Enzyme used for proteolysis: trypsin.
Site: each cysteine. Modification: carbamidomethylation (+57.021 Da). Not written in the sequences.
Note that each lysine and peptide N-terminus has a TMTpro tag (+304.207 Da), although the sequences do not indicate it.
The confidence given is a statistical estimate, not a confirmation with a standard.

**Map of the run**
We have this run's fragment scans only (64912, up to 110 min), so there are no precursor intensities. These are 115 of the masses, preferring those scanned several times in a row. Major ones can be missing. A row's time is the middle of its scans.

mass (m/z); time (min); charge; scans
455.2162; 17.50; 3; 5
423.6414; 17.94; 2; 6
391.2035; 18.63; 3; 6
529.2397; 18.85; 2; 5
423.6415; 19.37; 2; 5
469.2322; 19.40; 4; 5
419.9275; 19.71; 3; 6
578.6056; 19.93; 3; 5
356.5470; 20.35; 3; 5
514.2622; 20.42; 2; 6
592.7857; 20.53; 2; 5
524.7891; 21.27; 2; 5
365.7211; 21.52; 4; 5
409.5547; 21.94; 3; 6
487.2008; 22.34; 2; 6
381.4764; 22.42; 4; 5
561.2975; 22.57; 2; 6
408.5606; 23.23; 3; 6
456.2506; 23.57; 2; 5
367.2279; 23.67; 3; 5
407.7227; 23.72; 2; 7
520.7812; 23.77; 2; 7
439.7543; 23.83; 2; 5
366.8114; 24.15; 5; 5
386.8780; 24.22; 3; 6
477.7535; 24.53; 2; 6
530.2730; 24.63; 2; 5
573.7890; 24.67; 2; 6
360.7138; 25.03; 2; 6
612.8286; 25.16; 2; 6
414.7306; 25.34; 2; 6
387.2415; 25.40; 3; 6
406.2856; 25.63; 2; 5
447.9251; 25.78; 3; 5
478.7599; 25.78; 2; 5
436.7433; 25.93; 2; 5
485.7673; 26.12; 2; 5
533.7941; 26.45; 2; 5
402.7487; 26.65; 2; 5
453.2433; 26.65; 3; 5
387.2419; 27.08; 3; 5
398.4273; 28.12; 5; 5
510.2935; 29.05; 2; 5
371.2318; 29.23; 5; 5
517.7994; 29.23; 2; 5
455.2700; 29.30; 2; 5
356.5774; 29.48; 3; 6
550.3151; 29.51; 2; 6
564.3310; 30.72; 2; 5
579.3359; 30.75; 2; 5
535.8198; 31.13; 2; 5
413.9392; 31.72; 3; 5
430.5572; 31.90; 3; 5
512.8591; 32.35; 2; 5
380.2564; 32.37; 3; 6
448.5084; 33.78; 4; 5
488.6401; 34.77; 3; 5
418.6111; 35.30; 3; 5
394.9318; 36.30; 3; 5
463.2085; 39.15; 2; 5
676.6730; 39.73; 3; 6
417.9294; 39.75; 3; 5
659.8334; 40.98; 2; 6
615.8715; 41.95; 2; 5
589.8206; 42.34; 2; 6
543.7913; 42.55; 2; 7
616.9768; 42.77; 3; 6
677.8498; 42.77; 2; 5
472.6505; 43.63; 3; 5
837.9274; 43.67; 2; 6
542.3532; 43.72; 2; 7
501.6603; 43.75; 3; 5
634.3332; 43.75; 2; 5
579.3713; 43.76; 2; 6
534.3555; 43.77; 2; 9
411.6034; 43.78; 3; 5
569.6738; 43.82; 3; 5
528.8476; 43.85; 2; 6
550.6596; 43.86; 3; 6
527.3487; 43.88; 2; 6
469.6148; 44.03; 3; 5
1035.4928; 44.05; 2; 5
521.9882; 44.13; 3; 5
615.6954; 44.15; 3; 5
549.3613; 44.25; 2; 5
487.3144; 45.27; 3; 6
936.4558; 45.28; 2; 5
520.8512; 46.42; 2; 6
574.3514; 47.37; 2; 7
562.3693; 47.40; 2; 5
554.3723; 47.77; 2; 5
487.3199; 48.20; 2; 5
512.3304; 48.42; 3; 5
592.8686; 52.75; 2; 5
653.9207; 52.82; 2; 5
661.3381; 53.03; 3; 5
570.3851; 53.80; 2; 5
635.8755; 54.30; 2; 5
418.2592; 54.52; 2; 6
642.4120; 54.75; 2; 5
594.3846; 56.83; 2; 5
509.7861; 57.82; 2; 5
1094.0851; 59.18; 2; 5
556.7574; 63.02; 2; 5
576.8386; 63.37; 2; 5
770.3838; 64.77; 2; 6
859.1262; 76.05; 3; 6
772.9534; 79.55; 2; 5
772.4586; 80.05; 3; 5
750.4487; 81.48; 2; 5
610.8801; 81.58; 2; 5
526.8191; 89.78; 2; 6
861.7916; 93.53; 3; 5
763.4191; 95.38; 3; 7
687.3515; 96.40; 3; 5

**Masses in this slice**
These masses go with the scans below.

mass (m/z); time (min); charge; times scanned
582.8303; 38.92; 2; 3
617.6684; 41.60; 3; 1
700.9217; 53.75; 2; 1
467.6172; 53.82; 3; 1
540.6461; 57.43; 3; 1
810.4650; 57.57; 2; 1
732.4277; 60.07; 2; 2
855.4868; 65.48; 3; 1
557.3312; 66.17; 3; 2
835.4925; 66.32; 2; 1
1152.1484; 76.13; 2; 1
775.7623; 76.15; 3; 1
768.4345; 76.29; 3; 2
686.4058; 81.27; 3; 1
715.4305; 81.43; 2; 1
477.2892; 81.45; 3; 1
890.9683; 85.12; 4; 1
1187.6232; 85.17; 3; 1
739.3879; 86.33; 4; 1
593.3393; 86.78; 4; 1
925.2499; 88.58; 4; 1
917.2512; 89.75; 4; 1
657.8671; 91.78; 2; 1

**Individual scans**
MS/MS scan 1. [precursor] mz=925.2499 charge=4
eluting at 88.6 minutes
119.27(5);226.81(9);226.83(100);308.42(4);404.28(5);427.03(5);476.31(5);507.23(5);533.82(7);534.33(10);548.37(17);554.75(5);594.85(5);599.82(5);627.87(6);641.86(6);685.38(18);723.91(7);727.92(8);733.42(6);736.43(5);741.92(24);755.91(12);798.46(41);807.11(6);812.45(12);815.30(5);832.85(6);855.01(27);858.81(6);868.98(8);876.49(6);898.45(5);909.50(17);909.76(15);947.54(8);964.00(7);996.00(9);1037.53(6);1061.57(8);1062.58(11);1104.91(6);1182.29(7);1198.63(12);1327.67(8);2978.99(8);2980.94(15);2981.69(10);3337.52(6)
ID: VKDDSESLLLPVYM(+15.99)GVEHNAASW(+31.99)LVLR (favoured)
Explained peaks: b1 404.28; b3^2 476.31; int(PVYM(+15.99)) 507.23; b4^2 533.82; y10^2 599.82; b6^2 641.86; b7^2 685.38; b8-NH3^2 733.42; b8^2 741.92; b9^2 798.46; b10^2 855.01; y7 876.49; y8 947.54; y9 1061.57; y9 M+1 1062.58; y10 1198.63; y11 1327.67

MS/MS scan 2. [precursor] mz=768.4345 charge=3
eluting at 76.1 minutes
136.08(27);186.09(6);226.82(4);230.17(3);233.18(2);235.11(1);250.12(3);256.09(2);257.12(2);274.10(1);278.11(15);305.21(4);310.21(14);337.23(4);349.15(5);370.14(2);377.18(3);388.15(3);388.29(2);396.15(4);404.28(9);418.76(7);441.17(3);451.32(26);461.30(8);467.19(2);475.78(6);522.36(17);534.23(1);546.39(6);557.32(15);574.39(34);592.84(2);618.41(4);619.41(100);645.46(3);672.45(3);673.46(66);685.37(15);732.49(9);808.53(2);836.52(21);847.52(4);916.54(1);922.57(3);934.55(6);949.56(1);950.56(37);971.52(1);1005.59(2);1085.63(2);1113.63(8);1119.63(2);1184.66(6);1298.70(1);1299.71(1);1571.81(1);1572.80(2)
ID: VGIVYNYANASDLPAK (secure)
Explained peaks: imm(Y) 136.08; int(AN) 186.09; int(YA) 235.11; int(YN-CO) 250.12; int(ASD-H2O) 256.09; int(ANA) 257.12; int(ASD) 274.10; int(YN) 278.11; cleaved tag 305.21; y3^2 310.21; int(NYA) 349.15; int(VYN) 377.18; int(NASD) 388.15; b1 404.28; int(YNY) 441.17; y1 451.32; b2 461.30; y2 522.36; a3 546.39; b3 574.39; y3 619.41; a4 645.46; b4 673.46; y4 732.49; a5 808.53; b5 836.52; y5 847.52; y6-H2O 916.54; a6 922.57; y6 934.55; b6 950.56; y7 1005.59; a7 1085.63; b7 1113.63; y8 1119.63; b8 1184.66; b9 1298.70; b9 M+1 1299.71; b12 1571.81; b12 M+1 1572.80

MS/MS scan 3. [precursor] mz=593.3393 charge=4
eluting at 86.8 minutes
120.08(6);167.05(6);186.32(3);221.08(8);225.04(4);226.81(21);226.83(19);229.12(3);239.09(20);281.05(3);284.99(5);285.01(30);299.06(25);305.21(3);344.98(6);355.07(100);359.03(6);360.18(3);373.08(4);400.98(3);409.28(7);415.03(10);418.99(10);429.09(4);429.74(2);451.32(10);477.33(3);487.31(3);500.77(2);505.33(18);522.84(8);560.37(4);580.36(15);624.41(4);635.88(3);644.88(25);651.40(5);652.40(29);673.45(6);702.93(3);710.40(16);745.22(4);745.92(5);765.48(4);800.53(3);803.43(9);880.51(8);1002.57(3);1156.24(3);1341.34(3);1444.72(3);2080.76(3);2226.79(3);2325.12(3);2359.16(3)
ID: SLFLDAMEDVQPLKR (secure)
Explained peaks: imm(F) 120.08; cleaved tag 305.21; y4^2 409.28; a2 477.33; b2-H2O 487.31; b2 505.33; y6^2 522.84; y7^2 580.36; a3 624.41; y8-H2O^2 635.88; y8^2 644.88; b3 652.40; y9^2 710.40; y10^2 745.92; b4 765.48; y4-NH3 800.53; y11^2 803.43; b5 880.51

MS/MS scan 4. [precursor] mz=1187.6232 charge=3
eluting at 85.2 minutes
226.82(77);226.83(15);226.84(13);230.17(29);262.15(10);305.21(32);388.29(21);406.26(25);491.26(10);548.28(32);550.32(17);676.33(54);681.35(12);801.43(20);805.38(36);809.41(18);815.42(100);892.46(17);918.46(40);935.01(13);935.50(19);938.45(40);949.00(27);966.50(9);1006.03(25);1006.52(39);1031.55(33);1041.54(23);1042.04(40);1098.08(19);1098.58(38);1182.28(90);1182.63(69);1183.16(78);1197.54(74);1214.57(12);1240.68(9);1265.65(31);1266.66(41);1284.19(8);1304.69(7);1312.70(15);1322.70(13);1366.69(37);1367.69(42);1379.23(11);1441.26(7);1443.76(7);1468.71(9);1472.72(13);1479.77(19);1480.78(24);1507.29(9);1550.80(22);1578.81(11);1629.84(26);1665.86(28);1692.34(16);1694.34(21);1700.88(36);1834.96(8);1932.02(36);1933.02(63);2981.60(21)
ID: TGSMQEGSDKPGLNALTAYLLEQGTQSR (secure)
Explained peaks: y2 262.15; cleaved tag 305.21; b1 406.26; y4 491.26; y5 548.28; b3 550.32; y6 676.33; b4 681.35; y7 805.38; b5 809.41; b10^2 815.42; b12^2 892.46; y8 918.46; b6 938.45; b13^2 949.00; y18^2 966.50; b14^2 1006.03; y9 1031.55; b15^2 1041.54; b15^2 M+1 1042.04; b16^2 1098.08; b16^2 M+1 1098.58; b9 1197.54; y11 1265.65; y11 M+1 1266.66; y12 1366.69; y12 M+1 1367.69; y13 1479.77; y13 M+1 1480.78; b23^2 1507.29; b10 1629.84; y17 1834.96; y18 1932.02; y18 M+1 1933.02

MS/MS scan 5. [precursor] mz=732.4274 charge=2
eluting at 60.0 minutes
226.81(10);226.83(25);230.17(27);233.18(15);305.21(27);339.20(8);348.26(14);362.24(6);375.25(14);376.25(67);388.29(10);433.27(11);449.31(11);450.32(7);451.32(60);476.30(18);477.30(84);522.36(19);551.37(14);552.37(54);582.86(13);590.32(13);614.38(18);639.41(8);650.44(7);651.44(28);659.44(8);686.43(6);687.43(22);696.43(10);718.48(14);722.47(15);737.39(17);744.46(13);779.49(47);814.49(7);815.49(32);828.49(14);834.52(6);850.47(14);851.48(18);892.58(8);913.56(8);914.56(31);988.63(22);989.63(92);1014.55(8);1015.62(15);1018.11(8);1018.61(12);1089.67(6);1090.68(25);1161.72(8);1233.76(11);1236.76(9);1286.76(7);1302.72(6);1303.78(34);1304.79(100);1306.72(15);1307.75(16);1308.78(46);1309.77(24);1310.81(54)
ID: GNNFIYK (probable)
Explained peaks: cleaved tag 305.21; b1 362.24; y1 451.32; b3 590.32; y2 614.38; b4 737.39; b5 850.47

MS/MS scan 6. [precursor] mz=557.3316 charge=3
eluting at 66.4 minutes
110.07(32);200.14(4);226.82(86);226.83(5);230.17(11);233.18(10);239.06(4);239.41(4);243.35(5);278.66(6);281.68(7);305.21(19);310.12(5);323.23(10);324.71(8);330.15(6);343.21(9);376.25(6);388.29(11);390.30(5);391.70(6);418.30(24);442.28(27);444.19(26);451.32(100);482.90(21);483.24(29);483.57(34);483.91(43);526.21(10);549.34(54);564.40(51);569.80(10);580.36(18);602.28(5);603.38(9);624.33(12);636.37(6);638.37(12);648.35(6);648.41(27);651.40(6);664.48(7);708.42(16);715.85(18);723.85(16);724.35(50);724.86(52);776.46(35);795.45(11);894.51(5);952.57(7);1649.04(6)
ID: LMVQVSGAEK (secure)
Explained peaks: y2-H2O^2 281.68; cleaved tag 305.21; a1 390.30; b1 418.30; y1 451.32; b2 549.34; y2 580.36; b3 648.41; y3 651.40; y4 708.42; b4 776.46; y5 795.45

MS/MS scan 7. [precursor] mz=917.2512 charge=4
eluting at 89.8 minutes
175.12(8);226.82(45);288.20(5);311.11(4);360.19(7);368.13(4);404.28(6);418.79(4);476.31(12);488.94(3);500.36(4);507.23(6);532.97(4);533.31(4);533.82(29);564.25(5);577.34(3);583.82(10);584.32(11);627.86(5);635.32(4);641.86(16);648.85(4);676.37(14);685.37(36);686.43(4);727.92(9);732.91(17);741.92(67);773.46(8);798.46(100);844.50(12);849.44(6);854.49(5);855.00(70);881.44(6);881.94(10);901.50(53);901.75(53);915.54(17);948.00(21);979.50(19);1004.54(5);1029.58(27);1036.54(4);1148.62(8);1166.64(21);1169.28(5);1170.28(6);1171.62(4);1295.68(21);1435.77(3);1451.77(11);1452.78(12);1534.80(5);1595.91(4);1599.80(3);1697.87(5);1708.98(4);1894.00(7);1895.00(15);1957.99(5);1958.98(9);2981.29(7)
ID: VKDDSESLLLPVYM(+15.99)GVEHNAASWLVLR (secure)
Explained peaks: y1 175.12; y2 288.20; int(YM(+15.99)) 311.11; int(PVY) 360.19; int(YM(+15.99)G) 368.13; b1 404.28; b2^2 418.79; b3^2 476.31; y4 500.36; int(PVYM(+15.99)) 507.23; b4^2 533.82; int(PVYM(+15.99)G) 564.25; b5^2 577.34; y10^2 583.82; y10^2 M+1 584.32; b6^2 641.86; b7-H2O^2 676.37; b7^2 685.37; y5 686.43; b8-H2O^2 732.91; b8^2 741.92; y6 773.46; b9^2 798.46; y7 844.50; y15-CH4SO^2 849.44; b10^2 855.00; y15^2 881.44; y15^2 M+1 881.94; y8 915.54; y17^2 979.50; y9 1029.58; y10-H2O 1148.62; y10 1166.64; y11 1295.68; y13 1451.77; y13 M+1 1452.78; y14-CH4SO 1534.80; b9 1595.91; y15-CH4SO 1697.87; y17-CH4SO 1894.00; y17-CH4SO M+1 1895.00; y17 1957.99; y17 M+1 1958.98

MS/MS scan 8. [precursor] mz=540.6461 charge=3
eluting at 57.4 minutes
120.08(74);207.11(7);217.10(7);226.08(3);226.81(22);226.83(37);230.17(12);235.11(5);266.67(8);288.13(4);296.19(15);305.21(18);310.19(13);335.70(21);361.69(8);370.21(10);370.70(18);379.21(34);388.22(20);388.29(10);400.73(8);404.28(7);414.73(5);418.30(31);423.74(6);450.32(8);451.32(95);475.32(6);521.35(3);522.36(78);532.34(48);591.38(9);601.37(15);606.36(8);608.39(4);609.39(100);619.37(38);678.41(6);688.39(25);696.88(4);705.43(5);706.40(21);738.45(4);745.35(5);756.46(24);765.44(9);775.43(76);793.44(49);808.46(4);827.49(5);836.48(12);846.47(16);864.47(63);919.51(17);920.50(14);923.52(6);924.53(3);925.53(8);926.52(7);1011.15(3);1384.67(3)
ID: LNSSSAFSAK (secure)
Explained peaks: imm(F) 120.08; int(FS-CO) 207.11; int(FS-H2O) 217.10; int(FS) 235.11; y3-H2O^2 296.19; cleaved tag 305.21; b1 418.30; y1 451.32; y2 522.36; b2 532.34; a3 591.38; b3-H2O 601.37; y3 609.39; b3 619.37; a4 678.41; b4-H2O 688.39; b4 706.40; y4-H2O 738.45; y4 756.46; a5 765.44; b5-H2O 775.43; b5 793.44; y5 827.49; a6 836.48; b6-H2O 846.47; b6 864.47

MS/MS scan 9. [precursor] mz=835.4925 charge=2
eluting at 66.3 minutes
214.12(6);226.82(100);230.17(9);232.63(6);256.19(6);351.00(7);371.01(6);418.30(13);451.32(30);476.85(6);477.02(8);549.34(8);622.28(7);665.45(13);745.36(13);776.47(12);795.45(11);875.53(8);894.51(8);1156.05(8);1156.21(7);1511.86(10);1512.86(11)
Same neutral mass as scan 6, in a different charge state and at about the same time. The peaks in common include that scan's b1, b2, b4, y1 and y5.
ID: LMVQVSGAEK (secure)
Explained peaks: b1 418.30; y1 451.32; b2 549.34; b4 776.47; y5 795.45; b5 875.53; y6 894.51

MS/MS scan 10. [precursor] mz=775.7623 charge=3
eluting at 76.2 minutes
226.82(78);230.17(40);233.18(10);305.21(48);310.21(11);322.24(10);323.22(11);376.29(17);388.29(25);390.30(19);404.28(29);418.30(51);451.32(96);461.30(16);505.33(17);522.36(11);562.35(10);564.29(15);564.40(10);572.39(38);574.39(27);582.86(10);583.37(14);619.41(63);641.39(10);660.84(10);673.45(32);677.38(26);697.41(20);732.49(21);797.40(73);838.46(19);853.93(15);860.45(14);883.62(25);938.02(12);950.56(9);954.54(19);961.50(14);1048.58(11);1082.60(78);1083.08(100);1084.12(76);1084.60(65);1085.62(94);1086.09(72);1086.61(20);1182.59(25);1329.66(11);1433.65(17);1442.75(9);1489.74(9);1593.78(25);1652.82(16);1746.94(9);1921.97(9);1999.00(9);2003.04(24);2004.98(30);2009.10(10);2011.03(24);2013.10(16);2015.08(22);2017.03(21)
Relative to scan 2, the neutral mass is about 21.98 Da heavier. Recurring here: scan 2's b3, b4, b6, y1, y2, y3, y3^2 and y4. Shifted by that mass: scan 2's b12 to 1593.78.
ID: VGIVYNYANASDLPAK plus a sodium ion in place of a proton (+21.982 Da), site not determined (probable)
Explained peaks: cleaved tag 305.21; y3^2 310.21; a1 376.29; b1 404.28; y1 451.32; b2 461.30; y2-NH3 505.33; y2 522.36; b3 574.39; y3 619.41; b4 673.45; y4 732.49; b6 950.56; y15^2 961.50; y11 1489.74; b12 1593.78; y12 1652.82

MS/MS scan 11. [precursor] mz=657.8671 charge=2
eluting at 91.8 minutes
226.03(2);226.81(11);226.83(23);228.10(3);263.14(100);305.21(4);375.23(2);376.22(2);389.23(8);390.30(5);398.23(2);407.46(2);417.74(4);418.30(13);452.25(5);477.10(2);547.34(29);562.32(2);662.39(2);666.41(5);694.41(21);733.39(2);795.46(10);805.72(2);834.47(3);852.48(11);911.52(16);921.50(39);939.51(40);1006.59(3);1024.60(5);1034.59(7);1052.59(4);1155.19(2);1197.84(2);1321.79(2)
ID: LEFTGSLPF (secure)
Explained peaks: y2 263.14; cleaved tag 305.21; y3 376.22; a1 390.30; b1 418.30; b2 547.34; a3 666.41; b3 694.41; b4 795.46; b5-H2O 834.47; b5 852.48; a6 911.52; b6-H2O 921.50; b6 939.51; a7 1024.60; b7-H2O 1034.59; b7 1052.59

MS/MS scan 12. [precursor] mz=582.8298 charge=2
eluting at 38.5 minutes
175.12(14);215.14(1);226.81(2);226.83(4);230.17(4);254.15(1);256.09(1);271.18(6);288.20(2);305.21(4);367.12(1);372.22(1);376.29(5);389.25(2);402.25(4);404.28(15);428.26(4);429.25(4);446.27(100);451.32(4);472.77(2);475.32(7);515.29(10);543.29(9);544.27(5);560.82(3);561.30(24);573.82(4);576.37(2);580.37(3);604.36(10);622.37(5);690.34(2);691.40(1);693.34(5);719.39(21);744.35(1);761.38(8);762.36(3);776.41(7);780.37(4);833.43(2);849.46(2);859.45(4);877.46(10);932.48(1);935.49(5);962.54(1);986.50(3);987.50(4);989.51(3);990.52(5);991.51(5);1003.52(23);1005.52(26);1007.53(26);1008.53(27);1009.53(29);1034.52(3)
ID: VAEN(+0.98)GTIR (secure)
Explained peaks: y1 175.12; int(TI) 215.14; y2-NH3 271.18; y2 288.20; cleaved tag 305.21; y3-NH3 372.22; a1 376.29; y3 389.25; b1 404.28; y4-H2O 428.26; y4-NH3 429.25; y4 446.27; b2 475.32; y5-H2O 543.29; y5-NH3 544.27; y5 561.30; precursor-H2O^2 573.82; a3 576.37; b3 604.36; y6 690.34; a4 691.40; b4 719.39; y7-NH3 744.35; y7 761.38; b5 776.41; a6 849.46; b6-H2O 859.45; b6 877.46

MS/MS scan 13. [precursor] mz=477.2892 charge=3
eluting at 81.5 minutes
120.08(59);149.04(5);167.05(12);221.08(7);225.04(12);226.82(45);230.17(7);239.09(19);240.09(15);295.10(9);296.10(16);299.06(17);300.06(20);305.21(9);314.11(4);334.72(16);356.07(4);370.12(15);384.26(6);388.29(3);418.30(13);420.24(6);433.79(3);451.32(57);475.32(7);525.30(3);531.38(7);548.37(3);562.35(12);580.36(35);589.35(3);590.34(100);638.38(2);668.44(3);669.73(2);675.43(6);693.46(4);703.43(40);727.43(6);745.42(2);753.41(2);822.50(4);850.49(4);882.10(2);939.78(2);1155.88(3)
ID: LGDLFEK (secure)
Explained peaks: imm(F) 120.08; cleaved tag 305.21; b1 418.30; y1 451.32; b2 475.32; a3 562.35; y2 580.36; b3 590.34; a4 675.43; b4 703.43; y3 727.43; y4-H2O 822.50; b5 850.49

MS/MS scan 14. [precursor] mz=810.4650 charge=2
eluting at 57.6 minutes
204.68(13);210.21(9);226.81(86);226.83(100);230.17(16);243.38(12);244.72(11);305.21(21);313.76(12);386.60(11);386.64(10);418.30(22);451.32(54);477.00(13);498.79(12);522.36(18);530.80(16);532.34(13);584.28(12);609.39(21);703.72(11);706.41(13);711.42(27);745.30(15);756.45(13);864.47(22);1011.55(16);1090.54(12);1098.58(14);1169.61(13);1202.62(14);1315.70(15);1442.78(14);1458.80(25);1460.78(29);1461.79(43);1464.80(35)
Same neutral mass as scan 8, at another charge and at about the same time. Shared peaks include that scan's b1, b2, b4, b6, y1, y2, y3 and y4.
ID: LNSSSAFSAK (secure)
Explained peaks: cleaved tag 305.21; b1 418.30; y1 451.32; y2 522.36; b2 532.34; y3 609.39; b4 706.41; y4 756.45; b6 864.47; b7 1011.55; b8 1098.58; b9 1169.61; y9 1202.62

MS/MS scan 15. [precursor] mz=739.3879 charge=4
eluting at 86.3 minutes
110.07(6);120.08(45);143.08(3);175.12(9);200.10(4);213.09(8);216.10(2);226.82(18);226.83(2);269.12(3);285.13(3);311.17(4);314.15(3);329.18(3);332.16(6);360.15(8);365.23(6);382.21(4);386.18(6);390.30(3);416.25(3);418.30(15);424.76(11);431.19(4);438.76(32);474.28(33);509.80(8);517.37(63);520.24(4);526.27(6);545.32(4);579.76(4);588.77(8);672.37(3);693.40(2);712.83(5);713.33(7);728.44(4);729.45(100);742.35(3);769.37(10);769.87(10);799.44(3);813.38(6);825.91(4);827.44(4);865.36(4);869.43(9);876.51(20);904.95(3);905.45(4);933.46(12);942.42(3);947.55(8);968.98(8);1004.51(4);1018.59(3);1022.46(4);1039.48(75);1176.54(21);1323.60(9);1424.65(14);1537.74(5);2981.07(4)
ID: IVPDFAAAGASIITFHPEASEHVDR (secure)
Explained peaks: imm(H) 110.07; imm(F) 120.08; int(AA) 143.08; y1 175.12; int(AAG) 200.10; int(PD) 213.09; int(GAS) 216.10; int(FH) 285.13; int(GASI) 329.18; int(PDF) 360.15; int(TFH) 386.18; a1 390.30; b1 418.30; int(PDFA) 431.19; b2 517.37; y9^2 520.24; y4 526.27; y10-H2O^2 579.76; y10^2 588.77; y12^2 712.83; y12^2 M+1 713.33; b4 729.45; y6 742.35; y13^2 769.37; y13^2 M+1 769.87; y7 813.38; y14^2 825.91; y15^2 869.43; b5 876.51; y16^2 904.95; y16^2 M+1 905.45; y17^2 933.46; y8 942.42; b6 947.55; y18^2 968.98; b7 1018.59; y9-NH3 1022.46; y9 1039.48; y10 1176.54; y11 1323.60; y12 1424.65; y13 1537.74

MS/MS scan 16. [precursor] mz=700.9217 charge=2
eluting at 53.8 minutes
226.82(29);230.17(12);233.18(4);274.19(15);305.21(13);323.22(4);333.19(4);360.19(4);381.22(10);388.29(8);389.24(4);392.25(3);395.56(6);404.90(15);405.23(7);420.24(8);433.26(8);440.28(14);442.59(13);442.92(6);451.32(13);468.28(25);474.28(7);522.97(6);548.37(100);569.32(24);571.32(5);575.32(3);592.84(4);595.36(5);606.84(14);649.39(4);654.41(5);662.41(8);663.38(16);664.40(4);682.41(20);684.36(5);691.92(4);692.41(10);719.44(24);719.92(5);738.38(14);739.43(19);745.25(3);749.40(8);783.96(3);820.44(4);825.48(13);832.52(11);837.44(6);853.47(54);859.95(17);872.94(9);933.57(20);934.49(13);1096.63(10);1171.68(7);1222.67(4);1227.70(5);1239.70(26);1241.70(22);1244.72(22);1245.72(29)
ID: YTLGNPK (secure)
Explained peaks: cleaved tag 305.21; a1 440.28; y1 451.32; b1 468.28; y2 548.37; b2 569.32; a3 654.41; y3 662.41; b3-H2O 664.40; b3 682.41; precursor-H2O^2 691.92; precursor-NH3^2 692.41; y4 719.44; b4 739.43; a5 825.48; y5 832.52; b5 853.47; y6 933.57

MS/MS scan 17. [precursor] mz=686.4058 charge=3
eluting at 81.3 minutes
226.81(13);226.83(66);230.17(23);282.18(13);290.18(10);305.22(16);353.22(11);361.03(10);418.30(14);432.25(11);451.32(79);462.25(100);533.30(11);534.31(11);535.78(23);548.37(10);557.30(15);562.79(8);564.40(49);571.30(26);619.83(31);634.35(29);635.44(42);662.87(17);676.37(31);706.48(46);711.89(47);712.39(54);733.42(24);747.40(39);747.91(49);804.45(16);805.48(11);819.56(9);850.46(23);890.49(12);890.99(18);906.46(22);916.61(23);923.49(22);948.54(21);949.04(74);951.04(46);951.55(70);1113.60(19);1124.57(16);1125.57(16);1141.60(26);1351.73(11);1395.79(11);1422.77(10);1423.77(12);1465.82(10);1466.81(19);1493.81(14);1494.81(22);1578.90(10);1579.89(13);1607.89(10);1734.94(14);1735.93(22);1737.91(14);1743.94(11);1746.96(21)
ID: AFREDFAPLAAIK (secure)
Explained peaks: int(APL) 282.18; cleaved tag 305.22; int(APLA) 353.22; y1 451.32; b5^2 462.25; b6^2 535.78; b7-NH3^2 562.79; y2 564.40; b7^2 571.30; b8^2 619.83; y3 635.44; b9^2 676.37; y4 706.48; b10^2 711.89; b10^2 M+1 712.39; b11^2 747.40; b11^2 M+1 747.91; y5 819.56; b5-NH3 906.46; y6 916.61; b5 923.49; a7 1113.60; b7-NH3 1124.57; b7-NH3 M+1 1125.57; b7 1141.60; b9 1351.73; b10 1422.77; b10 M+1 1423.77; a11 1465.82; b11 1493.81; b11 M+1 1494.81

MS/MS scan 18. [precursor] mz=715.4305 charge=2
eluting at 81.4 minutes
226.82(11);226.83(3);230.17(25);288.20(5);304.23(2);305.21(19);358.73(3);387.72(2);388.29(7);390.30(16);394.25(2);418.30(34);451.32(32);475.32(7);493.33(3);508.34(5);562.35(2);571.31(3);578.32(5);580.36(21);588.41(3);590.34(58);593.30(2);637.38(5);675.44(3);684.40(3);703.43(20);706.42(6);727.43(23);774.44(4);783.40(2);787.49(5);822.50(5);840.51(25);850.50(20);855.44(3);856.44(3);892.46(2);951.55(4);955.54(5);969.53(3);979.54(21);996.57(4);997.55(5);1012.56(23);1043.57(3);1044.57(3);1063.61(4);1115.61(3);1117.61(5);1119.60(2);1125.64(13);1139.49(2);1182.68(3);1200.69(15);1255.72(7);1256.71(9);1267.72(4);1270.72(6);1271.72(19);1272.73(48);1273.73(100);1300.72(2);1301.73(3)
Same neutral mass as scan 13, in a different charge state and at about the same time. Recurring here: that scan's b1, b2, b3, b4, b5, y1, y2 and y3.
ID: LGDLFEK (secure)
Explained peaks: cleaved tag 305.21; a1 390.30; b1 418.30; y1 451.32; b2 475.32; a3 562.35; y2 580.36; b3 590.34; a4 675.44; b4 703.43; precursor-H2O^2 706.42; y3 727.43; y4-H2O 822.50; y4 840.51; b5 850.50; a6 951.55; y5 955.54; b6 979.54; y6 1012.56
Probably co-isolated: LGIQAFEPVLHEGK, 3+, precursor 716.09. Ions: y2 508.34; b3 588.41; y3 637.38; y4 774.44; b7 1063.61

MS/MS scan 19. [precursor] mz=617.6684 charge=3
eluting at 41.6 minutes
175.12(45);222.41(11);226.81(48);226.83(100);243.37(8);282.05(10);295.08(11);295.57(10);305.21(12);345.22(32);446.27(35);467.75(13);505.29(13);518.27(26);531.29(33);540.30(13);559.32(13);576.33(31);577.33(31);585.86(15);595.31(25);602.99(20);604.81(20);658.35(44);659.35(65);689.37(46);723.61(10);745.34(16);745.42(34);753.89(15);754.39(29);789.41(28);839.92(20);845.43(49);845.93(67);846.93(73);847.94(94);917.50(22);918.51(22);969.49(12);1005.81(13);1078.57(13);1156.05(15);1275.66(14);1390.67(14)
ID: RDQTETATLGEAVR (secure)
Explained peaks: y1 175.12; cleaved tag 305.21; y3 345.22; b5^2 467.75; b6^2 518.27; y5 531.29; b2-NH3 559.32; b2 576.33; b8-H2O^2 595.31; b10^2 689.37; y7 745.42; b11^2 753.89; b12^2 789.41; y9 917.50; y9 M+1 918.51; y12 1275.66; y13 1390.67

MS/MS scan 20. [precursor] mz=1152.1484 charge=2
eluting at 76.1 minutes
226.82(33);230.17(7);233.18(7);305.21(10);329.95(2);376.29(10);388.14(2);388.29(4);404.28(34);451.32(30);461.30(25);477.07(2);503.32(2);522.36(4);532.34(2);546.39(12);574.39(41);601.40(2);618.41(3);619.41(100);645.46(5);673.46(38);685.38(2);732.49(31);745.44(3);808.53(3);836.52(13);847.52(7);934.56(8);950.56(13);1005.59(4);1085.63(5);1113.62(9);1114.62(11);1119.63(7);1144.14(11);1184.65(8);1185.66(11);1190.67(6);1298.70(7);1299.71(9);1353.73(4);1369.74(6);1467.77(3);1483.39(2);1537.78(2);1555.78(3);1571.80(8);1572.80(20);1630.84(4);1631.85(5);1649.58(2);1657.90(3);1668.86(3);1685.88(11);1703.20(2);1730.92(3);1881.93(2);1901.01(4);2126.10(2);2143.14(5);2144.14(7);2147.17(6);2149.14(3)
Same neutral mass as scan 2, at another charge and at about the same time. The peaks in common include scan 2's y1, y2, y3, y4, y5, y6, y7 and y8.
ID: VGIVYNYANASDLPAK (secure)
Explained peaks: cleaved tag 305.21; a1 376.29; int(NASD) 388.14; b1 404.28; y1 451.32; b2 461.30; y2 522.36; a3 546.39; b3 574.39; y3-H2O 601.40; y3 619.41; a4 645.46; b4 673.46; y4 732.49; a5 808.53; b5 836.52; y5 847.52; y6 934.56; b6 950.56; y7 1005.59; a7 1085.63; b7 1113.62; b7 M+1 1114.62; y8 1119.63; b8 1184.65; b8 M+1 1185.66; y9 1190.67; b9 1298.70; b9 M+1 1299.71; y10 1353.73; b10 1369.74; y11 1467.77; b12 1571.80; y12 1630.84; y12 M+1 1631.85

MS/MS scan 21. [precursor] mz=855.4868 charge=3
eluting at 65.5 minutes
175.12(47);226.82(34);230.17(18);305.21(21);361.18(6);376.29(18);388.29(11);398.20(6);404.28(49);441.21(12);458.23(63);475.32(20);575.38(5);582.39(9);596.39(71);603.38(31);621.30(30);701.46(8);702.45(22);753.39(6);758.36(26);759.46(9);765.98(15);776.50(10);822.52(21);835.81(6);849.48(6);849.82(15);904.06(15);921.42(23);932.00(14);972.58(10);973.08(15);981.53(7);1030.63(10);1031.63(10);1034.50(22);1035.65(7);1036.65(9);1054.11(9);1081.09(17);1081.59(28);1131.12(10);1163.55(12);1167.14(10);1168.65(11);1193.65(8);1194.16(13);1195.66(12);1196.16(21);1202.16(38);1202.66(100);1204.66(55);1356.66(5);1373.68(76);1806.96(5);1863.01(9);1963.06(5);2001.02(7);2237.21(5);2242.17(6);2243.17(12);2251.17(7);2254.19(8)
ID: VAQVGKPLELYHYPADR (secure)
Explained peaks: y1 175.12; cleaved tag 305.21; y3 361.18; a1 376.29; b1 404.28; y4-NH3 441.21; y4 458.23; b2 475.32; a3 575.38; b6^2 596.39; b3 603.38; y5 621.30; b8^2 701.46; b4 702.45; int(PLELYH) 753.39; y6 758.36; b5 759.46; b9^2 765.98; b10^2 822.52; precursor-H2O^3 849.48; precursor-NH3^3 849.82; b11^2 904.06; y7 921.42; y13^2 932.00; b12^2 972.58; b12^2 M+1 973.08; y14^2 981.53; y8 1034.50; b13^2 1054.11; y16^2 1081.09; y16^2 M+1 1081.59; y9 1163.55; b16^2 1195.66; b16^2 M+1 1196.16; y11-NH3 1356.66; y11 1373.68; y13 1863.01

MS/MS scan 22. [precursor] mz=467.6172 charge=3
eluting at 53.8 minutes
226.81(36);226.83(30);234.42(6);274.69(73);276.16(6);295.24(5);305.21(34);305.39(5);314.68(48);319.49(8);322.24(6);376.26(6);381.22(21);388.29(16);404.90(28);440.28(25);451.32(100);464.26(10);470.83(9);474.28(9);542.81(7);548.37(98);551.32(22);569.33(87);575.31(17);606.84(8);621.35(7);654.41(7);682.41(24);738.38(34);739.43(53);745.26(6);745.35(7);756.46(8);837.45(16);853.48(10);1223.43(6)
Same neutral mass as scan 16, at another charge and at about the same time. Shared peaks include scan 16's b2, b3, b4, b5, y1 and y2.
ID: YTLGNPK (probable)
Explained peaks: y2^2 274.69; cleaved tag 305.21; a1 440.28; y1 451.32; y2 548.37; b2-H2O 551.32; b2 569.33; a3 654.41; b3 682.41; b4 739.43; b5 853.48

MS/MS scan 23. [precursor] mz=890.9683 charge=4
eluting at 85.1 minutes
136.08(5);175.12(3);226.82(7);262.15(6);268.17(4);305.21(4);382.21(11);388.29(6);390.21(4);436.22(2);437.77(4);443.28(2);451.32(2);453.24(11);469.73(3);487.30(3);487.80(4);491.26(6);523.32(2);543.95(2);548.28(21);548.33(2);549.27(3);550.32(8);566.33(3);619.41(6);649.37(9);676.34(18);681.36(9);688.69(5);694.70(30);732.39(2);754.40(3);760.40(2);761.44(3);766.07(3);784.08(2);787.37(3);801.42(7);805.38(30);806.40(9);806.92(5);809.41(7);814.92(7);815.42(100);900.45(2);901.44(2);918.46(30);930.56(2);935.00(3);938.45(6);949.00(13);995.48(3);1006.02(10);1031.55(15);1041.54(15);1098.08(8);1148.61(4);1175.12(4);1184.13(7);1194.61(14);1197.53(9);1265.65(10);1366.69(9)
Same neutral mass as scan 4, at another charge and at about the same time. The peaks in common include that scan's y4, y5, y6, y7, y8, y9, y11 and y12.
ID: TGSMQEGSDKPGLNALTAYLLEQGTQSR (secure)
Explained peaks: imm(Y) 136.08; y1 175.12; y2 262.15; int(PGL) 268.17; cleaved tag 305.21; int(PGLN) 382.21; y3 390.21; int(PGLNA) 453.24; y4 491.26; y5 548.28; int(DK) 548.33; b3 550.32; int(PGLNAL) 566.33; y6 676.34; b4 681.36; y7-H2O 787.37; y7 805.38; b10-NH3^2 806.92; b5 809.41; b10^2 815.42; y8-H2O 900.45; y8-NH3 901.44; y8 918.46; b6 938.45; b13^2 949.00; b7 995.48; b14^2 1006.02; y9 1031.55; b15^2 1041.54; b16^2 1098.08; b17^2 1148.61; b18-H2O^2 1175.12; b18^2 1184.13; y10 1194.61; b9 1197.53; y11 1265.65; y12 1366.69

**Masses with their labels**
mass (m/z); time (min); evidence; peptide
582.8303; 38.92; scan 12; VAEN(+0.98)GTIR
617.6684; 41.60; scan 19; RDQTETATLGEAVR
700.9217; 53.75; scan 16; YTLGNPK
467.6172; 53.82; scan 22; YTLGNPK
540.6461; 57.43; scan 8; LNSSSAFSAK
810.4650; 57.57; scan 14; LNSSSAFSAK
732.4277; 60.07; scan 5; GNNFIYK
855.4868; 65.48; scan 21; VAQVGKPLELYHYPADR
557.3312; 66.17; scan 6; LMVQVSGAEK
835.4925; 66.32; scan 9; LMVQVSGAEK
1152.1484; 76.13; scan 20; VGIVYNYANASDLPAK
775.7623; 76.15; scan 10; VGIVYNYANASDLPAK with a sodium ion in place of a proton (+21.982 Da); the site is not settled
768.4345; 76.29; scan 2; VGIVYNYANASDLPAK
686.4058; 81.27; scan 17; AFREDFAPLAAIK
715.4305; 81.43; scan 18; LGDLFEK
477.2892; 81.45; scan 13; LGDLFEK
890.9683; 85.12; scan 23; TGSMQEGSDKPGLNALTAYLLEQGTQSR
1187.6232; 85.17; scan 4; TGSMQEGSDKPGLNALTAYLLEQGTQSR
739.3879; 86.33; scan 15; IVPDFAAAGASIITFHPEASEHVDR
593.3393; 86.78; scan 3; SLFLDAMEDVQPLKR
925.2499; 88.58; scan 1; VKDDSESLLLPVYM(+15.99)GVEHNAASW(+31.99)LVLR (uncertain)
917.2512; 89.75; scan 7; VKDDSESLLLPVYM(+15.99)GVEHNAASWLVLR
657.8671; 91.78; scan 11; LEFTGSLPF